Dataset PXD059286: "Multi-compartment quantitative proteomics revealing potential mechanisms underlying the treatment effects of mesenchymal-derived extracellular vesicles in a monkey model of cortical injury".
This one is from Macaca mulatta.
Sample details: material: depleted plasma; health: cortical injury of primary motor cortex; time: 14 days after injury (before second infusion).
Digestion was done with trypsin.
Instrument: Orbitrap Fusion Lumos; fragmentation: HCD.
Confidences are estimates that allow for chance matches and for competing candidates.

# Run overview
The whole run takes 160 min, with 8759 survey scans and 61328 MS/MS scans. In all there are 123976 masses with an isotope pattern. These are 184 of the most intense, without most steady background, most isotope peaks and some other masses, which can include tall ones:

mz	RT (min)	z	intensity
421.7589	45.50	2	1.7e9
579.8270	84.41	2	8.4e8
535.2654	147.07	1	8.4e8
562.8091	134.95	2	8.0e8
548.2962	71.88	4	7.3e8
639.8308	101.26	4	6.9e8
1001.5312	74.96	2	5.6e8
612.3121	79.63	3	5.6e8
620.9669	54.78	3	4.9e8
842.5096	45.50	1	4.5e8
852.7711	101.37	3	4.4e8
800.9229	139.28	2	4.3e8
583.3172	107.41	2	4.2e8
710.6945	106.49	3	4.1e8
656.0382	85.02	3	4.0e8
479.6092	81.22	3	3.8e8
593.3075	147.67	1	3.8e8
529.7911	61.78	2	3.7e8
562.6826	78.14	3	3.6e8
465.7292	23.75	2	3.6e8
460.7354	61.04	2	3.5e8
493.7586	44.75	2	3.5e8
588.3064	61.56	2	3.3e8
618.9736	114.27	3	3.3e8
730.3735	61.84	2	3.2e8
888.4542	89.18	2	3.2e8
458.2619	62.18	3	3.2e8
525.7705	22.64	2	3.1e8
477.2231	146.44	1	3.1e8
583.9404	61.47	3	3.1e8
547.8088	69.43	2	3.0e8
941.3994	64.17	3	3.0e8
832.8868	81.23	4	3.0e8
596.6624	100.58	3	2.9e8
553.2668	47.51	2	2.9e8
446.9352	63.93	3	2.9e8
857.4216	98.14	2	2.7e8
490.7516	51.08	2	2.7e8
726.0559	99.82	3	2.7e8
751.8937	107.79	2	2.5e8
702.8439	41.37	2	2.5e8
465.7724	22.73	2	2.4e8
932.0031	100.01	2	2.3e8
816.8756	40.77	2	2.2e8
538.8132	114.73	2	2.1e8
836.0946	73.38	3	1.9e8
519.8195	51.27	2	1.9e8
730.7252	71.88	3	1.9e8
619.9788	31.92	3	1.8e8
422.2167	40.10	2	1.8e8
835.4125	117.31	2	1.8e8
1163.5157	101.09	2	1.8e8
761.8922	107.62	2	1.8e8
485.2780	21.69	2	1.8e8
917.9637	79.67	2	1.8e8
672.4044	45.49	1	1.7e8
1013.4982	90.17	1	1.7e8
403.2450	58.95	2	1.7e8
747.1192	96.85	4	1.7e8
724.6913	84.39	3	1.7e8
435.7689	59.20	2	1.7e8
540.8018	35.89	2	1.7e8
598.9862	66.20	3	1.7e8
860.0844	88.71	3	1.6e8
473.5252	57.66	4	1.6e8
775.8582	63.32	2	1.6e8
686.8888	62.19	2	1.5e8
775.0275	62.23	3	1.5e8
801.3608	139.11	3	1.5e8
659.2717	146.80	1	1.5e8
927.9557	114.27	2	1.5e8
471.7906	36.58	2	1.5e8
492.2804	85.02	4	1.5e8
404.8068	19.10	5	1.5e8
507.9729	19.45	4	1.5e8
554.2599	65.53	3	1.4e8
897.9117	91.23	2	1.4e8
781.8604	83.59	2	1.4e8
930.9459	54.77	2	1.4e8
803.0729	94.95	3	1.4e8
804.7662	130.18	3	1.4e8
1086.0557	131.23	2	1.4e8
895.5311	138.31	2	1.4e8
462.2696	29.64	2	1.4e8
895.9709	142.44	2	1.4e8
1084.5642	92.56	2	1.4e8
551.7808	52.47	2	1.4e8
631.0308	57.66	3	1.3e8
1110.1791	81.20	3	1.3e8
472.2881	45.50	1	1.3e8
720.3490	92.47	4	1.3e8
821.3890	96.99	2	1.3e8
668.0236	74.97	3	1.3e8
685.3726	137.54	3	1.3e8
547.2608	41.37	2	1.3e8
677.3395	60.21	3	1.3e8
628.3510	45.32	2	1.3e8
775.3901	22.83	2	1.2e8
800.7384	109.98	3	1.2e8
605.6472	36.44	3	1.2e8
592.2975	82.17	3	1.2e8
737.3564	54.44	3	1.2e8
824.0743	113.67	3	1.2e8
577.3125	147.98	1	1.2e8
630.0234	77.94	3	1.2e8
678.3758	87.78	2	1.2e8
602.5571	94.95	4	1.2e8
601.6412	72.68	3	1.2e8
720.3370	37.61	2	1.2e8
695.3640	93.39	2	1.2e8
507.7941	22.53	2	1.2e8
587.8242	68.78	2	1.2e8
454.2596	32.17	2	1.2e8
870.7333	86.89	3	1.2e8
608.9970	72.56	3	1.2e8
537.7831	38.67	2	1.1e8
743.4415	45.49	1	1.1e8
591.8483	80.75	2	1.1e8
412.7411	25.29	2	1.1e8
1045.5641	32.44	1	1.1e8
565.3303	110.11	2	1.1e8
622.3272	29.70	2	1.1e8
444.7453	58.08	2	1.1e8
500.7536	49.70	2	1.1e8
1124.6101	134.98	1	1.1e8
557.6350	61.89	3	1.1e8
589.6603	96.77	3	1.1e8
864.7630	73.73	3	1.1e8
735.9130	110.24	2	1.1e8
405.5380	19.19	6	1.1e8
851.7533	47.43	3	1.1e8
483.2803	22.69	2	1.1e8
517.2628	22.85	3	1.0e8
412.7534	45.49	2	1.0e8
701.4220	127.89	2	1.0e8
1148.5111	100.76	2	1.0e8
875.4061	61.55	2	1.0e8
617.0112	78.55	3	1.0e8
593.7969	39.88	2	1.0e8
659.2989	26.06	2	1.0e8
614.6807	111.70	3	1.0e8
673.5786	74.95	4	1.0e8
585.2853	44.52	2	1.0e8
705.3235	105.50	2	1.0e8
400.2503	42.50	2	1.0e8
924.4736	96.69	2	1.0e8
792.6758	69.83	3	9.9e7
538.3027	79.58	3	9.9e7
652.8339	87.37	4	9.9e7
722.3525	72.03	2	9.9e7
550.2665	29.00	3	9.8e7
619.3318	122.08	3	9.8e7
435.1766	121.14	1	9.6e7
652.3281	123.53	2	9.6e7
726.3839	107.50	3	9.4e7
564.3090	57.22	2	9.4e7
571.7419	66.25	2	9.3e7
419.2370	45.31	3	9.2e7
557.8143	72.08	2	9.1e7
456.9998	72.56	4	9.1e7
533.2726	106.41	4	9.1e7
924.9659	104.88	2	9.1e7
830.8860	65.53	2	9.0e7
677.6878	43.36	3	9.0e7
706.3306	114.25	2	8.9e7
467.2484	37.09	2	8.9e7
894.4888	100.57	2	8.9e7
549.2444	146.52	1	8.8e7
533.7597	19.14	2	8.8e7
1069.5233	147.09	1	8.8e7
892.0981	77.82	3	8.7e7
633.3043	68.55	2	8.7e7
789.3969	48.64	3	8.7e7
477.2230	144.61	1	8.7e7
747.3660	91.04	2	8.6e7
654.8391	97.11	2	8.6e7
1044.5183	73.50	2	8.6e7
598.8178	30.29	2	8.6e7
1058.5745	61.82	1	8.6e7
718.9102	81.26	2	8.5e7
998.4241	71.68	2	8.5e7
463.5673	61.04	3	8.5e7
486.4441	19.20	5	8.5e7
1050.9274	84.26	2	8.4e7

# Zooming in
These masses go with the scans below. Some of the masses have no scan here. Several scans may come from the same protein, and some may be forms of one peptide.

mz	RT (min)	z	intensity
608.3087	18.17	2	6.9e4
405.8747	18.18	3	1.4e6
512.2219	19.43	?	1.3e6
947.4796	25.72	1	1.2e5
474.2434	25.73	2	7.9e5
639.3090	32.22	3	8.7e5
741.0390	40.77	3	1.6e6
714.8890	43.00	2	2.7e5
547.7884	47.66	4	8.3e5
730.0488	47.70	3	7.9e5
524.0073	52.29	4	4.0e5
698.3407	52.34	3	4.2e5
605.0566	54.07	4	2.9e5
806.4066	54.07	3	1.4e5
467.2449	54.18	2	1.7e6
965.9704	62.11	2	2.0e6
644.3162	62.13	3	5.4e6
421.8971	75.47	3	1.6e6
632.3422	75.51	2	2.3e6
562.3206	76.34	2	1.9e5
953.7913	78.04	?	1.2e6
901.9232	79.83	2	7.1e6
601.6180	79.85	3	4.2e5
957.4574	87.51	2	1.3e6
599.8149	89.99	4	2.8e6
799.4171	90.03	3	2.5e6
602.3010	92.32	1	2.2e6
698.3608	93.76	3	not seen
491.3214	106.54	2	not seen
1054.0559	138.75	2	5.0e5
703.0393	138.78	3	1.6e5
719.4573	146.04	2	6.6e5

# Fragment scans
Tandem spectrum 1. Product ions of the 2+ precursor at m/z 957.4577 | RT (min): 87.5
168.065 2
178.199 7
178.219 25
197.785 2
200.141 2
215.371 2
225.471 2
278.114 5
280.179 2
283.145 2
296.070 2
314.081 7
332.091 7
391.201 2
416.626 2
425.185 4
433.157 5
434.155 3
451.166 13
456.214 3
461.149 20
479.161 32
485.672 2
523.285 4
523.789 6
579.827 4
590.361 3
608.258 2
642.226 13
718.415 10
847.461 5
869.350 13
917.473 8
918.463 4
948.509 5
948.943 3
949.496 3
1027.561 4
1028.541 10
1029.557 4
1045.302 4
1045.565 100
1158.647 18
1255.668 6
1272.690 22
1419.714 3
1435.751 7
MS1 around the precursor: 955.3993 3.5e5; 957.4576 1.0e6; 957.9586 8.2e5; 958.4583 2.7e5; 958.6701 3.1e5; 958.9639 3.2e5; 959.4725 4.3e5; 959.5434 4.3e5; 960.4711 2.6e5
Matches:
1) C(+39.99)STFYNLPTEQSSLRK	0.70
Ion assignments:
278.114  YN internal
314.081  b3-H2O
332.091  b3
425.185  FYN internal
451.166  a4
461.149  b4-H2O
479.161  b4
523.285  y9++
579.827  y10++
590.361  y5
642.226  b5
718.415  y6
847.461  y7
869.350  b7
948.509  y8
948.943  precursor-NH3++
1027.561  y9-H2O
1028.541  y9-NH3
1045.565  y9
1158.647  y10
1255.668  y11-NH3
1272.690  y11
1435.751  y12

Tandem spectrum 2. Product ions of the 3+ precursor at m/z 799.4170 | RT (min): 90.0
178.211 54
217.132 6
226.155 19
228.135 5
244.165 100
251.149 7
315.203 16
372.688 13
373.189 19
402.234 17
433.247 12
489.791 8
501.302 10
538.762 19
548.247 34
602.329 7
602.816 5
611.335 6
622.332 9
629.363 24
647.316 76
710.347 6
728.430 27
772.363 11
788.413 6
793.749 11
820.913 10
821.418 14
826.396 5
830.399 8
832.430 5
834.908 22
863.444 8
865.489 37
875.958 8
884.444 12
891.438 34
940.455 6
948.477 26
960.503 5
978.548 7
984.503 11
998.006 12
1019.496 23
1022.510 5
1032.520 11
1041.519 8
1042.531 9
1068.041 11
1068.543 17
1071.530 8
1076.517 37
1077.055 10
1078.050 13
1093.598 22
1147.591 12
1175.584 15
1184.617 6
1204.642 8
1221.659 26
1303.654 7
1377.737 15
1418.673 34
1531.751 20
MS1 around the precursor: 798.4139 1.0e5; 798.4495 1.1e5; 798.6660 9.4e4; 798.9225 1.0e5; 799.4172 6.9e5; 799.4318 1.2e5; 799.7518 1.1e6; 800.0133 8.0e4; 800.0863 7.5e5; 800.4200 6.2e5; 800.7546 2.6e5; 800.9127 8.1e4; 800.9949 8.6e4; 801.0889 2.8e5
Matches:
1) FREDVPFQGVQDLHVQVSAPK	0.99
Ion assignments:
226.155  y2-H2O
228.135  VQ internal
244.165  y2
251.149  LH internal
315.203  y3
372.688  b6++
373.189  PFQ internal
402.234  y4
433.247  y8++
489.791  y9++
501.302  y5
538.762  b9++
548.247  b4
602.329  y11-H2O++
602.816  y11-NH3++
611.335  y11++
629.363  y6
647.316  b5
728.430  y7
793.749  precursor-NH3+++
826.396  b14-NH3++
834.908  b14++
863.444  a7
865.489  y8
884.444  b15++
891.438  b7
948.477  b16++
998.006  b17++
1019.496  b8
1032.520  b18-H2O++
1041.519  b18++
1068.041  b19-H2O++
1068.543  b19-NH3++
1076.517  b9
1077.055  b19++
1093.598  y10
1147.591  a10
1175.584  b10
1204.642  y11-NH3
1221.659  y11
1303.654  b11
1377.737  y13
1418.673  b12
1531.751  b13

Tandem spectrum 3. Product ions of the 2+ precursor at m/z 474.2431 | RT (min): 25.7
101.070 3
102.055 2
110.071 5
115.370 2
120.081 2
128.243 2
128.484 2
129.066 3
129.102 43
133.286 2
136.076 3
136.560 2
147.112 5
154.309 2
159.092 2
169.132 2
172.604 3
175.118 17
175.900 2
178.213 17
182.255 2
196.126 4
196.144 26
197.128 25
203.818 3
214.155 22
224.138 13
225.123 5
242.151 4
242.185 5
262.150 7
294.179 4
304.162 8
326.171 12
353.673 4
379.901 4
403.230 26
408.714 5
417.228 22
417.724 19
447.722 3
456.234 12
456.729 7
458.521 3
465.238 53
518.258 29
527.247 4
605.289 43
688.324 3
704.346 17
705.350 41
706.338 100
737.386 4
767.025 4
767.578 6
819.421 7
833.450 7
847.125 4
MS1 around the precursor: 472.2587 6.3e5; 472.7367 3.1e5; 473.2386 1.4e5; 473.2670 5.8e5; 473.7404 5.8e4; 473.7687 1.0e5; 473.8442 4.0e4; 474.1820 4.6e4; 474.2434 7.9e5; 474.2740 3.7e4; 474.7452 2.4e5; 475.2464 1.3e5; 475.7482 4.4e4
Matches:
1) QLTSDVER	0.99
Ion assignments:
101.070  a1
102.055  immonium E
175.118  y1
214.155  a2
224.138  b2-H2O
225.123  b2-NH3
242.151  b2
304.162  y2
326.171  b3-NH3
353.673  y6++
403.230  y3
465.238  precursor-H2O++
518.258  y4
527.247  b5-H2O
605.289  y5
688.324  y6-H2O
706.338  y6
819.421  y7

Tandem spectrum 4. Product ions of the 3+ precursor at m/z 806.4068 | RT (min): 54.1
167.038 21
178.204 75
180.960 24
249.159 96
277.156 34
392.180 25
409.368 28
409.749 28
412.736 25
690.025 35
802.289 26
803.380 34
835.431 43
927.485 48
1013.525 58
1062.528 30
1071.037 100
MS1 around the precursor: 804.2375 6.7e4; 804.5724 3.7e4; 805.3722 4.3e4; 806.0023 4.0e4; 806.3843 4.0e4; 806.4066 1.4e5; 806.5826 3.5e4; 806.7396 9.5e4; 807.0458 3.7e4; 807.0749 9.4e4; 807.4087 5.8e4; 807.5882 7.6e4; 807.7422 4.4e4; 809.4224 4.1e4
Matches:
1) YLDATGQWGKVGVEHRDQVMK	0.60
Ion assignments:
249.159  a2
277.156  b2
392.180  b3
927.485  y16++
1013.525  y18++
1062.528  y19-NH3++
1071.037  y19++

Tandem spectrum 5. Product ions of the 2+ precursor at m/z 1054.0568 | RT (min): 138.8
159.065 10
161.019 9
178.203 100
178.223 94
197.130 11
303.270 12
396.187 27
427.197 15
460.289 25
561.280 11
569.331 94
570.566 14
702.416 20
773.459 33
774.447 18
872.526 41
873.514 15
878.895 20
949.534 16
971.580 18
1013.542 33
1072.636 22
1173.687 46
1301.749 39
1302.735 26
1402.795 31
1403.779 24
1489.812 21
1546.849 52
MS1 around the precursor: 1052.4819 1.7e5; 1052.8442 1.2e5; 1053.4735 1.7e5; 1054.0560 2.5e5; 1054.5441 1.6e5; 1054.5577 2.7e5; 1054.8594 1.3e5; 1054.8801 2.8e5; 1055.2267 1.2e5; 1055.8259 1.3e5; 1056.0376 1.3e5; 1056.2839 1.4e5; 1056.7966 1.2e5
Matches:
1) ELGGGFGSTQTTVVALEALTR	0.99
Ion assignments:
396.187  b5-H2O
460.289  y4
702.416  y6
773.459  y7
872.526  y8
971.580  y9
1072.636  y10
1173.687  y11
1301.749  y12
1402.795  y13
1489.812  y14
1546.849  y15

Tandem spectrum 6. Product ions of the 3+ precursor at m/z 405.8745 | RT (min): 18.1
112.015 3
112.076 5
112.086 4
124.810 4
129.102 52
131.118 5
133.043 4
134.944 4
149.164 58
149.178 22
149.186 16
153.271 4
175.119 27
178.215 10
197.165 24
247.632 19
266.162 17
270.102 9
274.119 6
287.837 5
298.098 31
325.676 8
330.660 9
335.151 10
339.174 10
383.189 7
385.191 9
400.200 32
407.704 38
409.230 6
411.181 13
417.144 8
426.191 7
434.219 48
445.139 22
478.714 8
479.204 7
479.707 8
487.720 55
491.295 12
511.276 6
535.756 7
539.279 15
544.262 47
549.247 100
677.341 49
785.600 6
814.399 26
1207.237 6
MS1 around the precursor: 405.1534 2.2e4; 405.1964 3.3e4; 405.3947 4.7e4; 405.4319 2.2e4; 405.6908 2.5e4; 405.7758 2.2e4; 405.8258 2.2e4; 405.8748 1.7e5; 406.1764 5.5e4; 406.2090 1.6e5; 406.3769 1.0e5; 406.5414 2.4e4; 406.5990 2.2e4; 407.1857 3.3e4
Matches:
1) KIC(+57.02)HKDVC(+57.02)R	0.99
Ion assignments:
112.086  immonium R-NH3
133.043  immonium C(cam)
175.119  y1
266.162  HK internal
270.102  C(+57.02)H-CO internal
298.098  C(+57.02)H internal
325.676  b5-NH3++
330.660  y5-NH3++
335.151  y2
339.174  y5++
383.189  b6-NH3++
385.191  b3-NH3
400.200  precursor-NH3+++
407.704  y6++
411.181  IC(+57.02)H internal
426.191  C(+57.02)HK internal
434.219  y3
478.714  y7-H2O++
479.204  y7-NH3++
479.707  y7-NH3++ isotope
487.720  y7++
539.279  b4
544.262  y8++
549.247  y4
677.341  y5
814.399  y6

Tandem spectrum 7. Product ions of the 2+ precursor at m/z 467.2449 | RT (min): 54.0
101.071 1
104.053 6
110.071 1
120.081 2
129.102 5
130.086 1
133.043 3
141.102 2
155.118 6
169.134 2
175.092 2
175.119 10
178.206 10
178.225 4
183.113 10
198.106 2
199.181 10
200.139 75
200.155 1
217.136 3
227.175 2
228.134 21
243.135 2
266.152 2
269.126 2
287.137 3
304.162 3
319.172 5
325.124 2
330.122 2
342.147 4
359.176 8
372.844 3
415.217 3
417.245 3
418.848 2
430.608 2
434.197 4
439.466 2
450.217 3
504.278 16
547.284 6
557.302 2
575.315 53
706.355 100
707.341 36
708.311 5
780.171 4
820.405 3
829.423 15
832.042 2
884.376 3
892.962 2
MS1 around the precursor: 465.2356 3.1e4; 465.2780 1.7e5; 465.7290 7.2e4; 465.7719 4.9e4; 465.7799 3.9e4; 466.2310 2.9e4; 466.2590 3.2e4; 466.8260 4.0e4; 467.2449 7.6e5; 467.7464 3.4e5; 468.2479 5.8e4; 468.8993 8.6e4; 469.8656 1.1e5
Matches:
1) NLMASIER	0.99
Ion assignments:
104.053  immonium M
175.119  y1
200.139  a2
228.134  b2
243.135  IE internal
287.137  y2-NH3
304.162  y2
342.147  b3-NH3
359.176  b3
417.245  y3
504.278  y4
557.302  y5-H2O
575.315  y5
706.355  y6

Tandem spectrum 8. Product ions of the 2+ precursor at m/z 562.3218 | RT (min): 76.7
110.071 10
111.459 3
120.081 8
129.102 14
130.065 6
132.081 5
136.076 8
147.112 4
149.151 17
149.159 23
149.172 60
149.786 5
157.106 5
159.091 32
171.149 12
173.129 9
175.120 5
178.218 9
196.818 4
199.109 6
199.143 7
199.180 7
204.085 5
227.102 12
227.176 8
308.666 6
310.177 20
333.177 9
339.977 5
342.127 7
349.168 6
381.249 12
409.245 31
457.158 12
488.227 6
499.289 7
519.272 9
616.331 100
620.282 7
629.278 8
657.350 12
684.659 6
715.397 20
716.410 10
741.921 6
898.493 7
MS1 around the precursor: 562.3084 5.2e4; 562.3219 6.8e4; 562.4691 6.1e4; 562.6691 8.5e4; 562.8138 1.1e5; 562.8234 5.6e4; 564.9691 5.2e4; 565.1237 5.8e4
Matches:
1) (-17.03)-QVVVVPPTSSK	0.99
Ion assignments:
129.102  y1-H2O
147.112  y1
308.666  y6++
310.177  b3
381.249  a4
409.245  b4
519.272  y5
616.331  y6
715.397  y7

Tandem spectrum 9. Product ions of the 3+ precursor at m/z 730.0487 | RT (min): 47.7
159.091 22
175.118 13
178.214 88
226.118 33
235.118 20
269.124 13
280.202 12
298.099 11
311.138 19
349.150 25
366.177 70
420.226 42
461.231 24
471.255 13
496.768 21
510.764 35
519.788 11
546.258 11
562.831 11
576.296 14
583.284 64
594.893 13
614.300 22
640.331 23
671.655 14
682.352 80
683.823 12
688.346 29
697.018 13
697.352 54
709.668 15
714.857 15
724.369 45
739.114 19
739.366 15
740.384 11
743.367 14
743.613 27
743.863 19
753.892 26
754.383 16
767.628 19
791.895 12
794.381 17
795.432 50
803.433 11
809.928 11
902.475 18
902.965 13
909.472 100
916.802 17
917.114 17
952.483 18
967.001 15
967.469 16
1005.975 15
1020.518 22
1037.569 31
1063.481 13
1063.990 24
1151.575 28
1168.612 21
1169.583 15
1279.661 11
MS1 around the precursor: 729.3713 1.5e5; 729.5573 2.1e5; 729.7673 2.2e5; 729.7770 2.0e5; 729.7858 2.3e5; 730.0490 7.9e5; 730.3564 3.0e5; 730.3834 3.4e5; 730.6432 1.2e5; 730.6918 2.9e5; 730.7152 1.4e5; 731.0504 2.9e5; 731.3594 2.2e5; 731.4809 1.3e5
Matches:
1) VGVEHRDQVMKNIVSGYTR	0.99
Ion assignments:
175.118  y1
366.177  VEH internal
461.231  b8++
510.764  b9++
576.296  b10++
583.284  y5
640.331  b11++
682.352  y6
688.346  b12-H2O++
697.352  b12++
724.369  precursor-NH3+++
753.892  b13++
795.432  y7
803.433  b14++
902.475  y15++
909.472  y8
967.001  y16++
1020.518  b9
1037.569  y9
1151.575  b10
1168.612  y10
1279.661  b11

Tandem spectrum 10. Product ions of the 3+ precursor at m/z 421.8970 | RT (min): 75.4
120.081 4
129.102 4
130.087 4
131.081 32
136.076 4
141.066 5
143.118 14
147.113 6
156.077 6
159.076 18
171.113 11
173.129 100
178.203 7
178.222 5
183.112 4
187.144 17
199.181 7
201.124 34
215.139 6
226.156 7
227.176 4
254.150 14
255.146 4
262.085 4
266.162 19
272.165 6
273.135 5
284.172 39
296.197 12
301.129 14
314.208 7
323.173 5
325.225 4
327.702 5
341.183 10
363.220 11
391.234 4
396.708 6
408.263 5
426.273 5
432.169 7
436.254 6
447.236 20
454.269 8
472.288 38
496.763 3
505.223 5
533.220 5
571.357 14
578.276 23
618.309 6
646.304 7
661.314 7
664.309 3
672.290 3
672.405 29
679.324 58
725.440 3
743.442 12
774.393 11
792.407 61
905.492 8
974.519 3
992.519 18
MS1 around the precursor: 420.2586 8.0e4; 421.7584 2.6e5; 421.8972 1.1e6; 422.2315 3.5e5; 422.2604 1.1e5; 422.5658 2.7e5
Matches:
1) GTISILTMYHK	0.99
Ion assignments:
129.102  y1-H2O
130.087  y1-NH3
131.081  a2
136.076  immonium Y
141.066  b2-H2O
147.113  y1
159.076  b2
173.129  IS-CO internal
183.112  IS-H2O internal
187.144  TI-CO internal
199.181  IL-CO internal
201.124  IS internal
215.139  TI internal
227.176  IL internal
254.150  b3-H2O
266.162  y2-H2O
273.135  YH-CO internal
284.172  y2
296.197  ISI-H2O internal
301.129  YH internal
314.208  ISI internal
341.183  b4-H2O
396.708  y6++
432.169  MYH internal
447.236  y3
454.269  b5-H2O
496.763  y8++
533.220  TMYH internal
578.276  y4
661.314  y5-H2O
679.324  y5
774.393  y6-H2O
792.407  y6
905.492  y7
974.519  y8-H2O
992.519  y8
Probable co-eluting peptide: VATVSLPR (2+), giving b2 171.113, y4 472.288, y5 571.357, y6 672.405, y7 743.442

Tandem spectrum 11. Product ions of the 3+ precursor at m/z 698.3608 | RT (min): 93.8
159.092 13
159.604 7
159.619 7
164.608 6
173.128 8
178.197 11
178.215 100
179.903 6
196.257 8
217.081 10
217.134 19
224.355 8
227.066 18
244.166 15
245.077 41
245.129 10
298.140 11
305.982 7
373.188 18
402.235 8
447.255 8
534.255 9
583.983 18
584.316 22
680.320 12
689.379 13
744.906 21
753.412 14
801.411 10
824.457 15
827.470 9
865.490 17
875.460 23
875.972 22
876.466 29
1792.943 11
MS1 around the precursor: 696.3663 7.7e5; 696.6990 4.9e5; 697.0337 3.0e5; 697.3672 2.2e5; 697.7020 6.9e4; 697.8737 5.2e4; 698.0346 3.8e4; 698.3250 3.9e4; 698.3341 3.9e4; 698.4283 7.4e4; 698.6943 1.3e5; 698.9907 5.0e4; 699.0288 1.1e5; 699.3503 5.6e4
Compared with scan 2, this peptide measures about 303.17 Da lighter. Shared peaks include that scan's y2, y4 and y8. Moved by the same mass: scan 2's b4 to 245.077 (b2 here).
Matches:
1) EDVPFQGVQDLHVQVSAPK	0.90
Ion assignments:
217.081  a2
227.066  b2-H2O
244.166  y2
245.077  b2
373.188  PFQ internal
402.235  y4
583.983  y16+++
584.316  y16+++ isotope
689.379  y13++
753.412  y14++
865.490  y8

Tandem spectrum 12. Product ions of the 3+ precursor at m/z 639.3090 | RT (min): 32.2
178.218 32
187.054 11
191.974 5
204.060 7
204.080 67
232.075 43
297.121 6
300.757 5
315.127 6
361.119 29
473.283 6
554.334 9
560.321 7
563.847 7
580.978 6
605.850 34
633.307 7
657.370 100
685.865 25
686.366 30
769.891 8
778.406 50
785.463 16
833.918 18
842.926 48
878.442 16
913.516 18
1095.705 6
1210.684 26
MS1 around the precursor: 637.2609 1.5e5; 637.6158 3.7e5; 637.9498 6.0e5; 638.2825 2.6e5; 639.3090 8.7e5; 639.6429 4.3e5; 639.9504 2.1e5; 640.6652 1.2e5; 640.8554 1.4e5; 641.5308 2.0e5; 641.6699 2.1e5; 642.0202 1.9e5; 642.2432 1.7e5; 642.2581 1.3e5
Matches:
1) C(+57.02)AEGQC(+57.02)PSLQKPSGQLR	0.99
Ion assignments:
204.080  a2
232.075  b2
361.119  b3
473.283  y4
554.334  PSLQK internal
560.321  y5
605.850  y11++
633.307  precursor-H2O+++
657.370  y6
685.865  y12++
686.366  y12++ isotope
769.891  y14-NH3++
778.406  y14++
785.463  y7
833.918  y15-H2O++
842.926  y15++
878.442  y16++
913.516  y8
1210.684  y11

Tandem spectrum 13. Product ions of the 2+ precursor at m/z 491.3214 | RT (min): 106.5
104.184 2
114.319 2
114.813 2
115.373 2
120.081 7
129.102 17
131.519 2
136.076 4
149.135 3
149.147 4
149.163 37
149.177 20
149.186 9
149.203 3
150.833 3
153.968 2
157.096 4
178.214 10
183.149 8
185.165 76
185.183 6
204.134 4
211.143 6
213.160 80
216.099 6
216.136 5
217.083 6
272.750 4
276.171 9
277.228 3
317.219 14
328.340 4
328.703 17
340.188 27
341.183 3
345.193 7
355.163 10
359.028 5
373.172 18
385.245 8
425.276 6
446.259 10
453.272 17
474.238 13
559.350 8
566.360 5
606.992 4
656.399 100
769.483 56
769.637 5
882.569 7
Matches:
1) VLLPLEIGK	0.99
Ion assignments:
129.102  y1-H2O
183.149  LP-CO internal
185.165  a2
204.134  y2
211.143  LP internal
213.160  b2
317.219  y3
328.703  y6++
340.188  PLE internal
385.245  y7++
446.259  y4
453.272  LPLE internal
559.350  y5
656.399  y6
769.483  y7
882.569  y8

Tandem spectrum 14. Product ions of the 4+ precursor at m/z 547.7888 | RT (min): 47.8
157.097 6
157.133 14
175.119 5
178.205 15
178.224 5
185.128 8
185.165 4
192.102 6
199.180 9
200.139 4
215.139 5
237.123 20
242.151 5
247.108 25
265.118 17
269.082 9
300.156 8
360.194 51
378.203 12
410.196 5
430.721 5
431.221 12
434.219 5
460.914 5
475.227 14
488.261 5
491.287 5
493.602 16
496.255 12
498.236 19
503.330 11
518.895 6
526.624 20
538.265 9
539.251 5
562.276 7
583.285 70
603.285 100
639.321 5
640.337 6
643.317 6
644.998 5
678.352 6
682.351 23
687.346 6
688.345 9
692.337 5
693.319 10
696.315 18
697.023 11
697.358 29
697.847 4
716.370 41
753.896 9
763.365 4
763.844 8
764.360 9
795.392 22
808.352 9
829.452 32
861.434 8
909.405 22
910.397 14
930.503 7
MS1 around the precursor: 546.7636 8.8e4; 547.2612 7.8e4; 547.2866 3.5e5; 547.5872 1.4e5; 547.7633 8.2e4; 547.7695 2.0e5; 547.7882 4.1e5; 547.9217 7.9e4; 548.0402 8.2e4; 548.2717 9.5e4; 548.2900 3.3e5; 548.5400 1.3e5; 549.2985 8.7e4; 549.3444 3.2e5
Same neutral mass as scan 9, at another charge and at about the same time. Shared peaks include scan 9's b11++, b12++, b13++, y1, y5 and y6.
Matches:
1) VGVEHRDQVMKNIVSGYTR	0.99
Ion assignments:
157.097  b2
175.119  y1
496.255  y4
583.285  y5
640.337  b11++
644.998  y16+++
682.351  y6
688.345  b12-H2O++
697.023  y18+++
697.358  b12++
753.896  b13++

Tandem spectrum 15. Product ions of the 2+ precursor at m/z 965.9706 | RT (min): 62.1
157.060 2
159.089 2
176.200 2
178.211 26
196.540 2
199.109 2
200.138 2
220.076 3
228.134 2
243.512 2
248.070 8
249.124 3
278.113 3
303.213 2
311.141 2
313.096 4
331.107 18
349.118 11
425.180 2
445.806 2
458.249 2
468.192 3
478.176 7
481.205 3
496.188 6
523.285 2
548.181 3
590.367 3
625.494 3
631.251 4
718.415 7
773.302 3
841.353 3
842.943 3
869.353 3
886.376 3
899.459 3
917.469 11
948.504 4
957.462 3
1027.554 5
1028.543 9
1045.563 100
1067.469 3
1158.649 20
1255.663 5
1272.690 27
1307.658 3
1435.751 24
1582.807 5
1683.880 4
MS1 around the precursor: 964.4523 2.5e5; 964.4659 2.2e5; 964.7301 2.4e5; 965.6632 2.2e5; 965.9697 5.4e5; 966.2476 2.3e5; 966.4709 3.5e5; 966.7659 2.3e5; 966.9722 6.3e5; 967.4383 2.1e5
Matches:
1) C(+57.02)STFYNLPTEQSSLRK	0.99
Ion assignments:
199.109  PT internal
200.138  NL-CO internal
220.076  a2
228.134  NL internal
248.070  b2
249.124  TF internal
278.113  YN internal
303.213  y2
311.141  FY internal
331.107  b3-H2O
349.118  b3
425.180  FYN internal
468.192  a4
478.176  b4-H2O
496.188  b4
523.285  y9++
590.367  y5
718.415  y6
869.353  b7-NH3
886.376  b7
948.504  y8
957.462  precursor-NH3++
1027.554  y9-H2O
1028.543  y9-NH3
1045.563  y9
1158.649  y10
1255.663  y11-NH3
1272.690  y11
1435.751  y12
1582.807  y13
1683.880  y14

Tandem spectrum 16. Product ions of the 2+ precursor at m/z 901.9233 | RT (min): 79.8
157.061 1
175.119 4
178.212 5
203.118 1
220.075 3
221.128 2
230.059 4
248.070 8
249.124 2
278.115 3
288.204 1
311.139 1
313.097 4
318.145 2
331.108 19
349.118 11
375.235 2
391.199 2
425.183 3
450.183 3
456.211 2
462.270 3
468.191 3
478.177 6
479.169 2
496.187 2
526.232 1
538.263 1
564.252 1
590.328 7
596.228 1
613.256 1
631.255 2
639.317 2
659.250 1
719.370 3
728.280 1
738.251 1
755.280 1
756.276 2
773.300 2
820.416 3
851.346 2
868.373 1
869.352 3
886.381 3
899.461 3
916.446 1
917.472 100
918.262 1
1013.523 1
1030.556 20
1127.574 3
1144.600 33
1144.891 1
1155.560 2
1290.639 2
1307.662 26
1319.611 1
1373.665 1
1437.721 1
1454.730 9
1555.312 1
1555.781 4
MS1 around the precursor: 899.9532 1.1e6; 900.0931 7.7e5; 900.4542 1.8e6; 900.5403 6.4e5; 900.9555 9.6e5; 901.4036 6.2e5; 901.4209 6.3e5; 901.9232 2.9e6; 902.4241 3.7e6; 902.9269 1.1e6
Compared with scan 15, this peptide measures about 128.09 Da lighter. The peaks in common include scan 15's b2, b3, b4 and b7. Moved by the same mass: scan 15's y2 to 175.119 (y1 here), y5 to 462.270 (y4 here), y6 to 590.328 (y5 here), y8 to 820.416 (y7 here), y9 to 917.472 (y8 here).
Matches:
1) C(+57.02)STFYNLPTEQSSLR	0.99
Ion assignments:
175.119  y1
220.075  a2
221.128  TF-CO internal
230.059  b2-H2O
248.070  b2
249.124  TF internal
278.115  YN internal
288.204  y2
311.139  FY internal
331.108  b3-H2O
349.118  b3
375.235  y3
391.199  YNL internal
425.183  FYN internal
456.211  PTEQ internal
462.270  y4
468.191  a4
478.177  b4-H2O
496.187  b4
526.232  TFYN internal
590.328  y5
631.255  a5
659.250  b5
719.370  y6
755.280  b6-H2O
773.300  b6
820.416  y7
868.373  b7-H2O
869.352  b7-NH3
886.381  b7
899.461  y8-H2O
917.472  y8
1013.523  y9-NH3
1030.556  y9
1127.574  y10-NH3
1144.600  y10
1290.639  y11-NH3
1307.662  y11
1454.730  y12
1555.781  y13

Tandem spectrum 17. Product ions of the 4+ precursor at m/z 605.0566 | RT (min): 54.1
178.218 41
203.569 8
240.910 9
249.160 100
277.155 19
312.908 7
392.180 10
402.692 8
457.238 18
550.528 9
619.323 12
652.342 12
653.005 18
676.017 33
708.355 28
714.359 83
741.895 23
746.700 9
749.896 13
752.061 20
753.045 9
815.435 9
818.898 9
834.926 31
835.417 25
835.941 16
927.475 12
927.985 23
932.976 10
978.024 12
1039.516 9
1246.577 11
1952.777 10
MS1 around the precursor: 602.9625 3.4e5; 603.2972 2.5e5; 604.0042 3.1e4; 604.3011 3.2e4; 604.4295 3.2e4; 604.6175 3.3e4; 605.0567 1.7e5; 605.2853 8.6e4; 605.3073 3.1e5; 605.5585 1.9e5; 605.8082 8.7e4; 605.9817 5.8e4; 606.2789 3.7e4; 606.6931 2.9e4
Matches:
1) YLDATGQWGKVGVEHRDQVMK	0.90
Ion assignments:
249.160  a2
277.155  b2
392.180  b3
457.238  y7++
652.342  y17+++
676.017  y18+++
714.359  y19+++
741.895  y13++
752.061  y20+++
834.926  y14++
927.475  y16++
927.985  y16++ isotope

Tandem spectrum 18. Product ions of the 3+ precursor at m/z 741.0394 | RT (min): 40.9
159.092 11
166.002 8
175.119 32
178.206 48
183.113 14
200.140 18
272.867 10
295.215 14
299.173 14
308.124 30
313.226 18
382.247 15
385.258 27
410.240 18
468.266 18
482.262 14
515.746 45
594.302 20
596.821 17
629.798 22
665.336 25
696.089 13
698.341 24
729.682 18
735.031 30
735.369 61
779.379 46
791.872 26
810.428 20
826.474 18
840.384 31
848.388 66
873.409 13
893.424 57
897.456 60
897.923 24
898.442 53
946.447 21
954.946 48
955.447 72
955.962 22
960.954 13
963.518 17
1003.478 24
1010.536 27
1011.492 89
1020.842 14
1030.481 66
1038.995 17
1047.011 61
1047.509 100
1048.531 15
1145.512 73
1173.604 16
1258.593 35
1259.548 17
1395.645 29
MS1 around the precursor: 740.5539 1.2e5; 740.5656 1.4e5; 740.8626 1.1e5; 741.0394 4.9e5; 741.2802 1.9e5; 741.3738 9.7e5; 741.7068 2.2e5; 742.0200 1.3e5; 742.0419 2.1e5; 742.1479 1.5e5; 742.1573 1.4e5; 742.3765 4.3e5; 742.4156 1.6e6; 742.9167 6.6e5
Matches:
1) KALNVNWHIDHNNAYQQR	0.99
Ion assignments:
159.092  immonium W
175.119  y1
183.113  b2-NH3
200.140  b2
295.215  b3-H2O
299.173  ALN internal
313.226  b3
410.240  b4-NH3
482.262  b8++
515.746  y8++
594.302  y4
629.798  y10++
665.336  y5
698.341  y17+++
735.031  precursor-H2O+++
735.369  precursor-NH3+++
779.379  y6
848.388  y13++
893.424  y7
897.923  y14++
946.447  y15-NH3++
954.946  y15++
955.447  y15++ isotope
963.518  b8
1011.492  y16++
1030.481  y8
1047.011  y17++
1047.509  y17++ isotope
1145.512  y9
1173.604  b10-H2O
1258.593  y10
1395.645  y11
Probable co-eluting peptide: SGYYLSSNSHPLR (2+), giving b3 308.124, y3 385.258, y7 810.428, y8 897.456, y9 1010.536

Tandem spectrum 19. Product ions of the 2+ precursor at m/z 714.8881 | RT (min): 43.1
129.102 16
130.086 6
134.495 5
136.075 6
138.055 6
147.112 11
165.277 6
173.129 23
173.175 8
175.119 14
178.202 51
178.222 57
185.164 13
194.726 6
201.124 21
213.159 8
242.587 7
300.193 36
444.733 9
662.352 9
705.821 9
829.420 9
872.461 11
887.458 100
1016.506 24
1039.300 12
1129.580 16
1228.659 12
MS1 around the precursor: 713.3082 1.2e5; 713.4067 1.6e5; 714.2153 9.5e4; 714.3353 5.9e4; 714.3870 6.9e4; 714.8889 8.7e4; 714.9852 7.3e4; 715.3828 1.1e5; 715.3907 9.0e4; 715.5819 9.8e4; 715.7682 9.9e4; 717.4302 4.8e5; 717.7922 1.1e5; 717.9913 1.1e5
Matches:
1) SIVLEPQGQTQTK	0.99
Ion assignments:
129.102  y1-H2O
130.086  y1-NH3
147.112  y1
173.129  a2
185.164  IV-CO internal
201.124  b2
213.159  IV internal
300.193  b3
662.352  y6
887.458  y8
1016.506  y9
1129.580  y10
1228.659  y11

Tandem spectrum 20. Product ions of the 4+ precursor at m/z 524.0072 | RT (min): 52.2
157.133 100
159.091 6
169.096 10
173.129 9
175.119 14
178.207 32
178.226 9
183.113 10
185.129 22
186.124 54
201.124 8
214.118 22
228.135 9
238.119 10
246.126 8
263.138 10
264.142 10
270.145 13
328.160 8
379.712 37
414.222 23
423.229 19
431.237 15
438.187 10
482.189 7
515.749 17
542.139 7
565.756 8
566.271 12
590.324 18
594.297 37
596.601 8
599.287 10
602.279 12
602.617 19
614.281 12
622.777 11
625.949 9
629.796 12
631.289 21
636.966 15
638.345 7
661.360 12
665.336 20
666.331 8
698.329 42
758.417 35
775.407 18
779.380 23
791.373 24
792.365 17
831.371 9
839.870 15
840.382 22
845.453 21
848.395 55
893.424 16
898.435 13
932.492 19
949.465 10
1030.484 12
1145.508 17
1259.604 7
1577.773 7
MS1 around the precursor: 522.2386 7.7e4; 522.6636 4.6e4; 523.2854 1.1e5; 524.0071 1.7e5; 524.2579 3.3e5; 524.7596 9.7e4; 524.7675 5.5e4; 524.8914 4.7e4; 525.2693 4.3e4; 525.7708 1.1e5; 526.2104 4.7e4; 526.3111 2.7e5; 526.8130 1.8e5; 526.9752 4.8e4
Compared with scan 18, the neutral mass is about 128.10 Da lighter. Recurring here: scan 18's y5, y6, y7, y8, y8++, y9, y10++ and y13++. Shifted by that mass: scan 18's b3 to 185.129 (b2 here).
Matches:
1) ALNVNWHIDHNNAYQQR	0.99
Ion assignments:
157.133  a2
159.091  immonium W
175.119  y1
185.129  b2
186.124  NV-CO internal
214.118  NV internal
228.135  LN internal
328.160  NVN internal
431.237  y3
438.187  NWH internal
515.749  y8++
594.297  y4
629.796  y10++
636.966  y15+++
665.336  y5
698.329  y11++
779.380  y6
791.373  y12++
839.870  y13-NH3++
848.395  y13++
893.424  y7
1030.484  y8
1145.508  y9

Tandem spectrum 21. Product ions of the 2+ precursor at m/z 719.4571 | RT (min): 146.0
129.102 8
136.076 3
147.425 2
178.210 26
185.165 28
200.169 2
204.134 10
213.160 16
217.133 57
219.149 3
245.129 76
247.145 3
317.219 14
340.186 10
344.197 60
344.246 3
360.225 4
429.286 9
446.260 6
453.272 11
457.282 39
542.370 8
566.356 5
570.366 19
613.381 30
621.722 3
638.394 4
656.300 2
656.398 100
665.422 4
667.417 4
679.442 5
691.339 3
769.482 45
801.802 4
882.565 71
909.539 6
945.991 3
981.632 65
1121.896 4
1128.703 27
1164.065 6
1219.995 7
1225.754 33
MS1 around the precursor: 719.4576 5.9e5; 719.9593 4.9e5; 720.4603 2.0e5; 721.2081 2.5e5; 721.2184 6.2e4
Relative to scan 13, the neutral mass is about 456.27 Da heavier. Shared peaks include scan 13's y2, y3, y4, y6, y7 and y8. Moved by the same mass, divided by the ion's charge: scan 13's y7++ to 613.381 (y11++ here).
Matches:
1) IVPFVLLPLEIGK	0.99
Ion assignments:
129.102  y1-H2O
185.165  a2
204.134  y2
213.160  b2
217.133  PF-CO internal
219.149  FV-CO internal
245.129  PF internal
247.145  FV internal
317.219  y3
340.186  PLE internal
344.197  VPF internal
429.286  a4
446.260  y4
453.272  LPLE internal
457.282  b4
570.366  PFVLL internal
613.381  y11++
638.394  y6-H2O
656.398  y6
667.417  PFVLLP internal
769.482  y7
882.565  y8
981.632  y9
1128.703  y10
1225.754  y11

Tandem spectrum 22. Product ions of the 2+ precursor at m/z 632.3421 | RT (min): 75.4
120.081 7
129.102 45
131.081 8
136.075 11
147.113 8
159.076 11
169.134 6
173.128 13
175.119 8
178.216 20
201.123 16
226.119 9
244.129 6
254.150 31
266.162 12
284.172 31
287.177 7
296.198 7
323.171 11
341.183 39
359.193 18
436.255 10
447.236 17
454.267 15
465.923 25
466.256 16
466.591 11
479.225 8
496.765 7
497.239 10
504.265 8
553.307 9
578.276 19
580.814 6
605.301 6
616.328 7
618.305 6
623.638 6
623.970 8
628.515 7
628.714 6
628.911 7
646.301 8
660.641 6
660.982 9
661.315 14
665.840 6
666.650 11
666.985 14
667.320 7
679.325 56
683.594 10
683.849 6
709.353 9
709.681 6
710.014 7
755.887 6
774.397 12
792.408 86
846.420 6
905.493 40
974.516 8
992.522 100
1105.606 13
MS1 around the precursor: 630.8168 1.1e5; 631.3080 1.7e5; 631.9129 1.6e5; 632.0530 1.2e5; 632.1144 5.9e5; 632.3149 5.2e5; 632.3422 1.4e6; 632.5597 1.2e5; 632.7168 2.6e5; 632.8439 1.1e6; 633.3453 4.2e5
Same neutral mass as scan 10, in a different charge state and at about the same time. Shared peaks include that scan's y2, y3, y4, y5, y6, y7, y8 and y8++.
Matches:
1) GTISILTMYHK	0.99
Ion assignments:
129.102  y1-H2O
131.081  a2
136.075  immonium Y
147.113  y1
159.076  b2
173.128  IS-CO internal
201.123  IS internal
254.150  b3-H2O
266.162  y2-H2O
284.172  y2
341.183  b4-H2O
359.193  b4
447.236  y3
454.267  b5-H2O
496.765  y8++
553.307  y9++
578.276  y4
661.315  y5-H2O
679.325  y5
774.397  y6-H2O
792.408  y6
905.493  y7
974.516  y8-H2O
992.522  y8
1105.606  y9

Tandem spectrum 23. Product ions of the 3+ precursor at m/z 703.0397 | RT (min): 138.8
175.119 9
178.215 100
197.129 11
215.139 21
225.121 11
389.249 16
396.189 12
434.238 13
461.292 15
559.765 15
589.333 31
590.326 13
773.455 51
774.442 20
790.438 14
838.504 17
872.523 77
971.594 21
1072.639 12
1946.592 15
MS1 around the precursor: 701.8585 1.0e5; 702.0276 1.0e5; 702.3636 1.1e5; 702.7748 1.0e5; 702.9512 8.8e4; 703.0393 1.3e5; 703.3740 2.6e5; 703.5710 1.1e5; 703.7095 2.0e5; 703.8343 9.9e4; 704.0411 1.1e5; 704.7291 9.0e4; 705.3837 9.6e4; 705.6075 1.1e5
Same neutral mass as scan 5, at another charge and at about the same time. Shared peaks include that scan's y7, y8, y9 and y10.
Matches:
1) ELGGGFGSTQTTVVALEALTR	0.90
Ion assignments:
175.119  y1
215.139  a2
225.121  b2-H2O
389.249  y3
396.189  b5-H2O
589.333  y5
773.455  y7
872.523  y8
971.594  y9
1072.639  y10

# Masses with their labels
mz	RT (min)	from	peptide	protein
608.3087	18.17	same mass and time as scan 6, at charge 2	KIC(+57.02)HKDVC(+57.02)R	Complement C3 (A0A1D5QCC0)
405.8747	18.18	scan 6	KIC(+57.02)HKDVC(+57.02)R	Complement C3 (A0A1D5QCC0)
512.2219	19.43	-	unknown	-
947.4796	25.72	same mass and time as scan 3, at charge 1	QLTSDVER	Complement C3 (A0A1D5QCC0)
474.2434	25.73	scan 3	QLTSDVER	Complement C3 (A0A1D5QCC0)
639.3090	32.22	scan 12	C(+57.02)AEGQC(+57.02)PSLQKPSGQLR	Complement C3 (A0A1D5QCC0)
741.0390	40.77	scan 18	KALNVNWHIDHNNAYQQR	Complement C3 (A0A1D5QCC0)
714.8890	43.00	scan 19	SIVLEPQGQTQTK	Complement C3 (A0A1D5QCC0)
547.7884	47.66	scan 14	VGVEHRDQVMKNIVSGYTR	Complement C3 (A0A1D5QCC0)
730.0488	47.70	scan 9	VGVEHRDQVMKNIVSGYTR	Complement C3 (A0A1D5QCC0)
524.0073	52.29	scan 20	ALNVNWHIDHNNAYQQR	Complement C3 (A0A1D5QCC0)
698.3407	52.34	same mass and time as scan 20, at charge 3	ALNVNWHIDHNNAYQQR	Complement C3 (A0A1D5QCC0)
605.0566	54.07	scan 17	YLDATGQWGKVGVEHRDQVMK	Complement C3 (A0A1D5QCC0)
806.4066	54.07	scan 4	YLDATGQWGKVGVEHRDQVMK (uncertain)	Complement C3 (A0A1D5QCC0), if the peptide is right
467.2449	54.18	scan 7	NLMASIER	Complement C3 (A0A1D5QCC0)
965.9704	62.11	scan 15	C(+57.02)STFYNLPTEQSSLRK	Complement C3 (A0A1D5QCC0)
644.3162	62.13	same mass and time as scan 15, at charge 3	C(+57.02)STFYNLPTEQSSLRK	Complement C3 (A0A1D5QCC0)
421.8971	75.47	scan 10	GTISILTMYHK	Complement C3 (A0A1D5QCC0)
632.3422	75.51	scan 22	GTISILTMYHK	Complement C3 (A0A1D5QCC0)
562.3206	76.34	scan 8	(-17.03)-QVVVVPPTSSK	Complement C3 (A0A1D5QCC0)
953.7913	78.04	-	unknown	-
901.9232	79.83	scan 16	C(+57.02)STFYNLPTEQSSLR	Complement C3 (A0A1D5QCC0)
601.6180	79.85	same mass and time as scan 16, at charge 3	C(+57.02)STFYNLPTEQSSLR	Complement C3 (A0A1D5QCC0)
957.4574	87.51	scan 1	C(+39.99)STFYNLPTEQSSLRK (uncertain)	Complement C3 (A0A1D5QCC0), if the peptide is right
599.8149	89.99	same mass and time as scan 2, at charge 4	FREDVPFQGVQDLHVQVSAPK	Complement C3 (A0A1D5QCC0)
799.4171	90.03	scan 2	FREDVPFQGVQDLHVQVSAPK	Complement C3 (A0A1D5QCC0)
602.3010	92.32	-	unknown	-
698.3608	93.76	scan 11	EDVPFQGVQDLHVQVSAPK	Complement C3 (A0A1D5QCC0)
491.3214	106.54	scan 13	VLLPLEIGK	Complement C3 (A0A1D5QCC0)
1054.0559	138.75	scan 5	ELGGGFGSTQTTVVALEALTR	Complement C3 (A0A1D5QCC0)
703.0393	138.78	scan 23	ELGGGFGSTQTTVVALEALTR	Complement C3 (A0A1D5QCC0)
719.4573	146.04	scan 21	IVPFVLLPLEIGK	Complement C3 (A0A1D5QCC0)

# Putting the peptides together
- Scans 2, 3, 5, 6, 7, 8, 9, 10, 11, 12, 13, 14, 15, 16, 17, 18, 19, 20, 21, 22 and 23: 18 peptides of Complement C3 (LOC714514, A0A1D5QCC0). These scans cover residues 976-999, 1033-1045, 1112-1140, 1249-1256, 1348-1407, 1427-1437, 1505-1512 and 1573-1613 of its 1747 residues. Scans 1 and 4 may belong here too.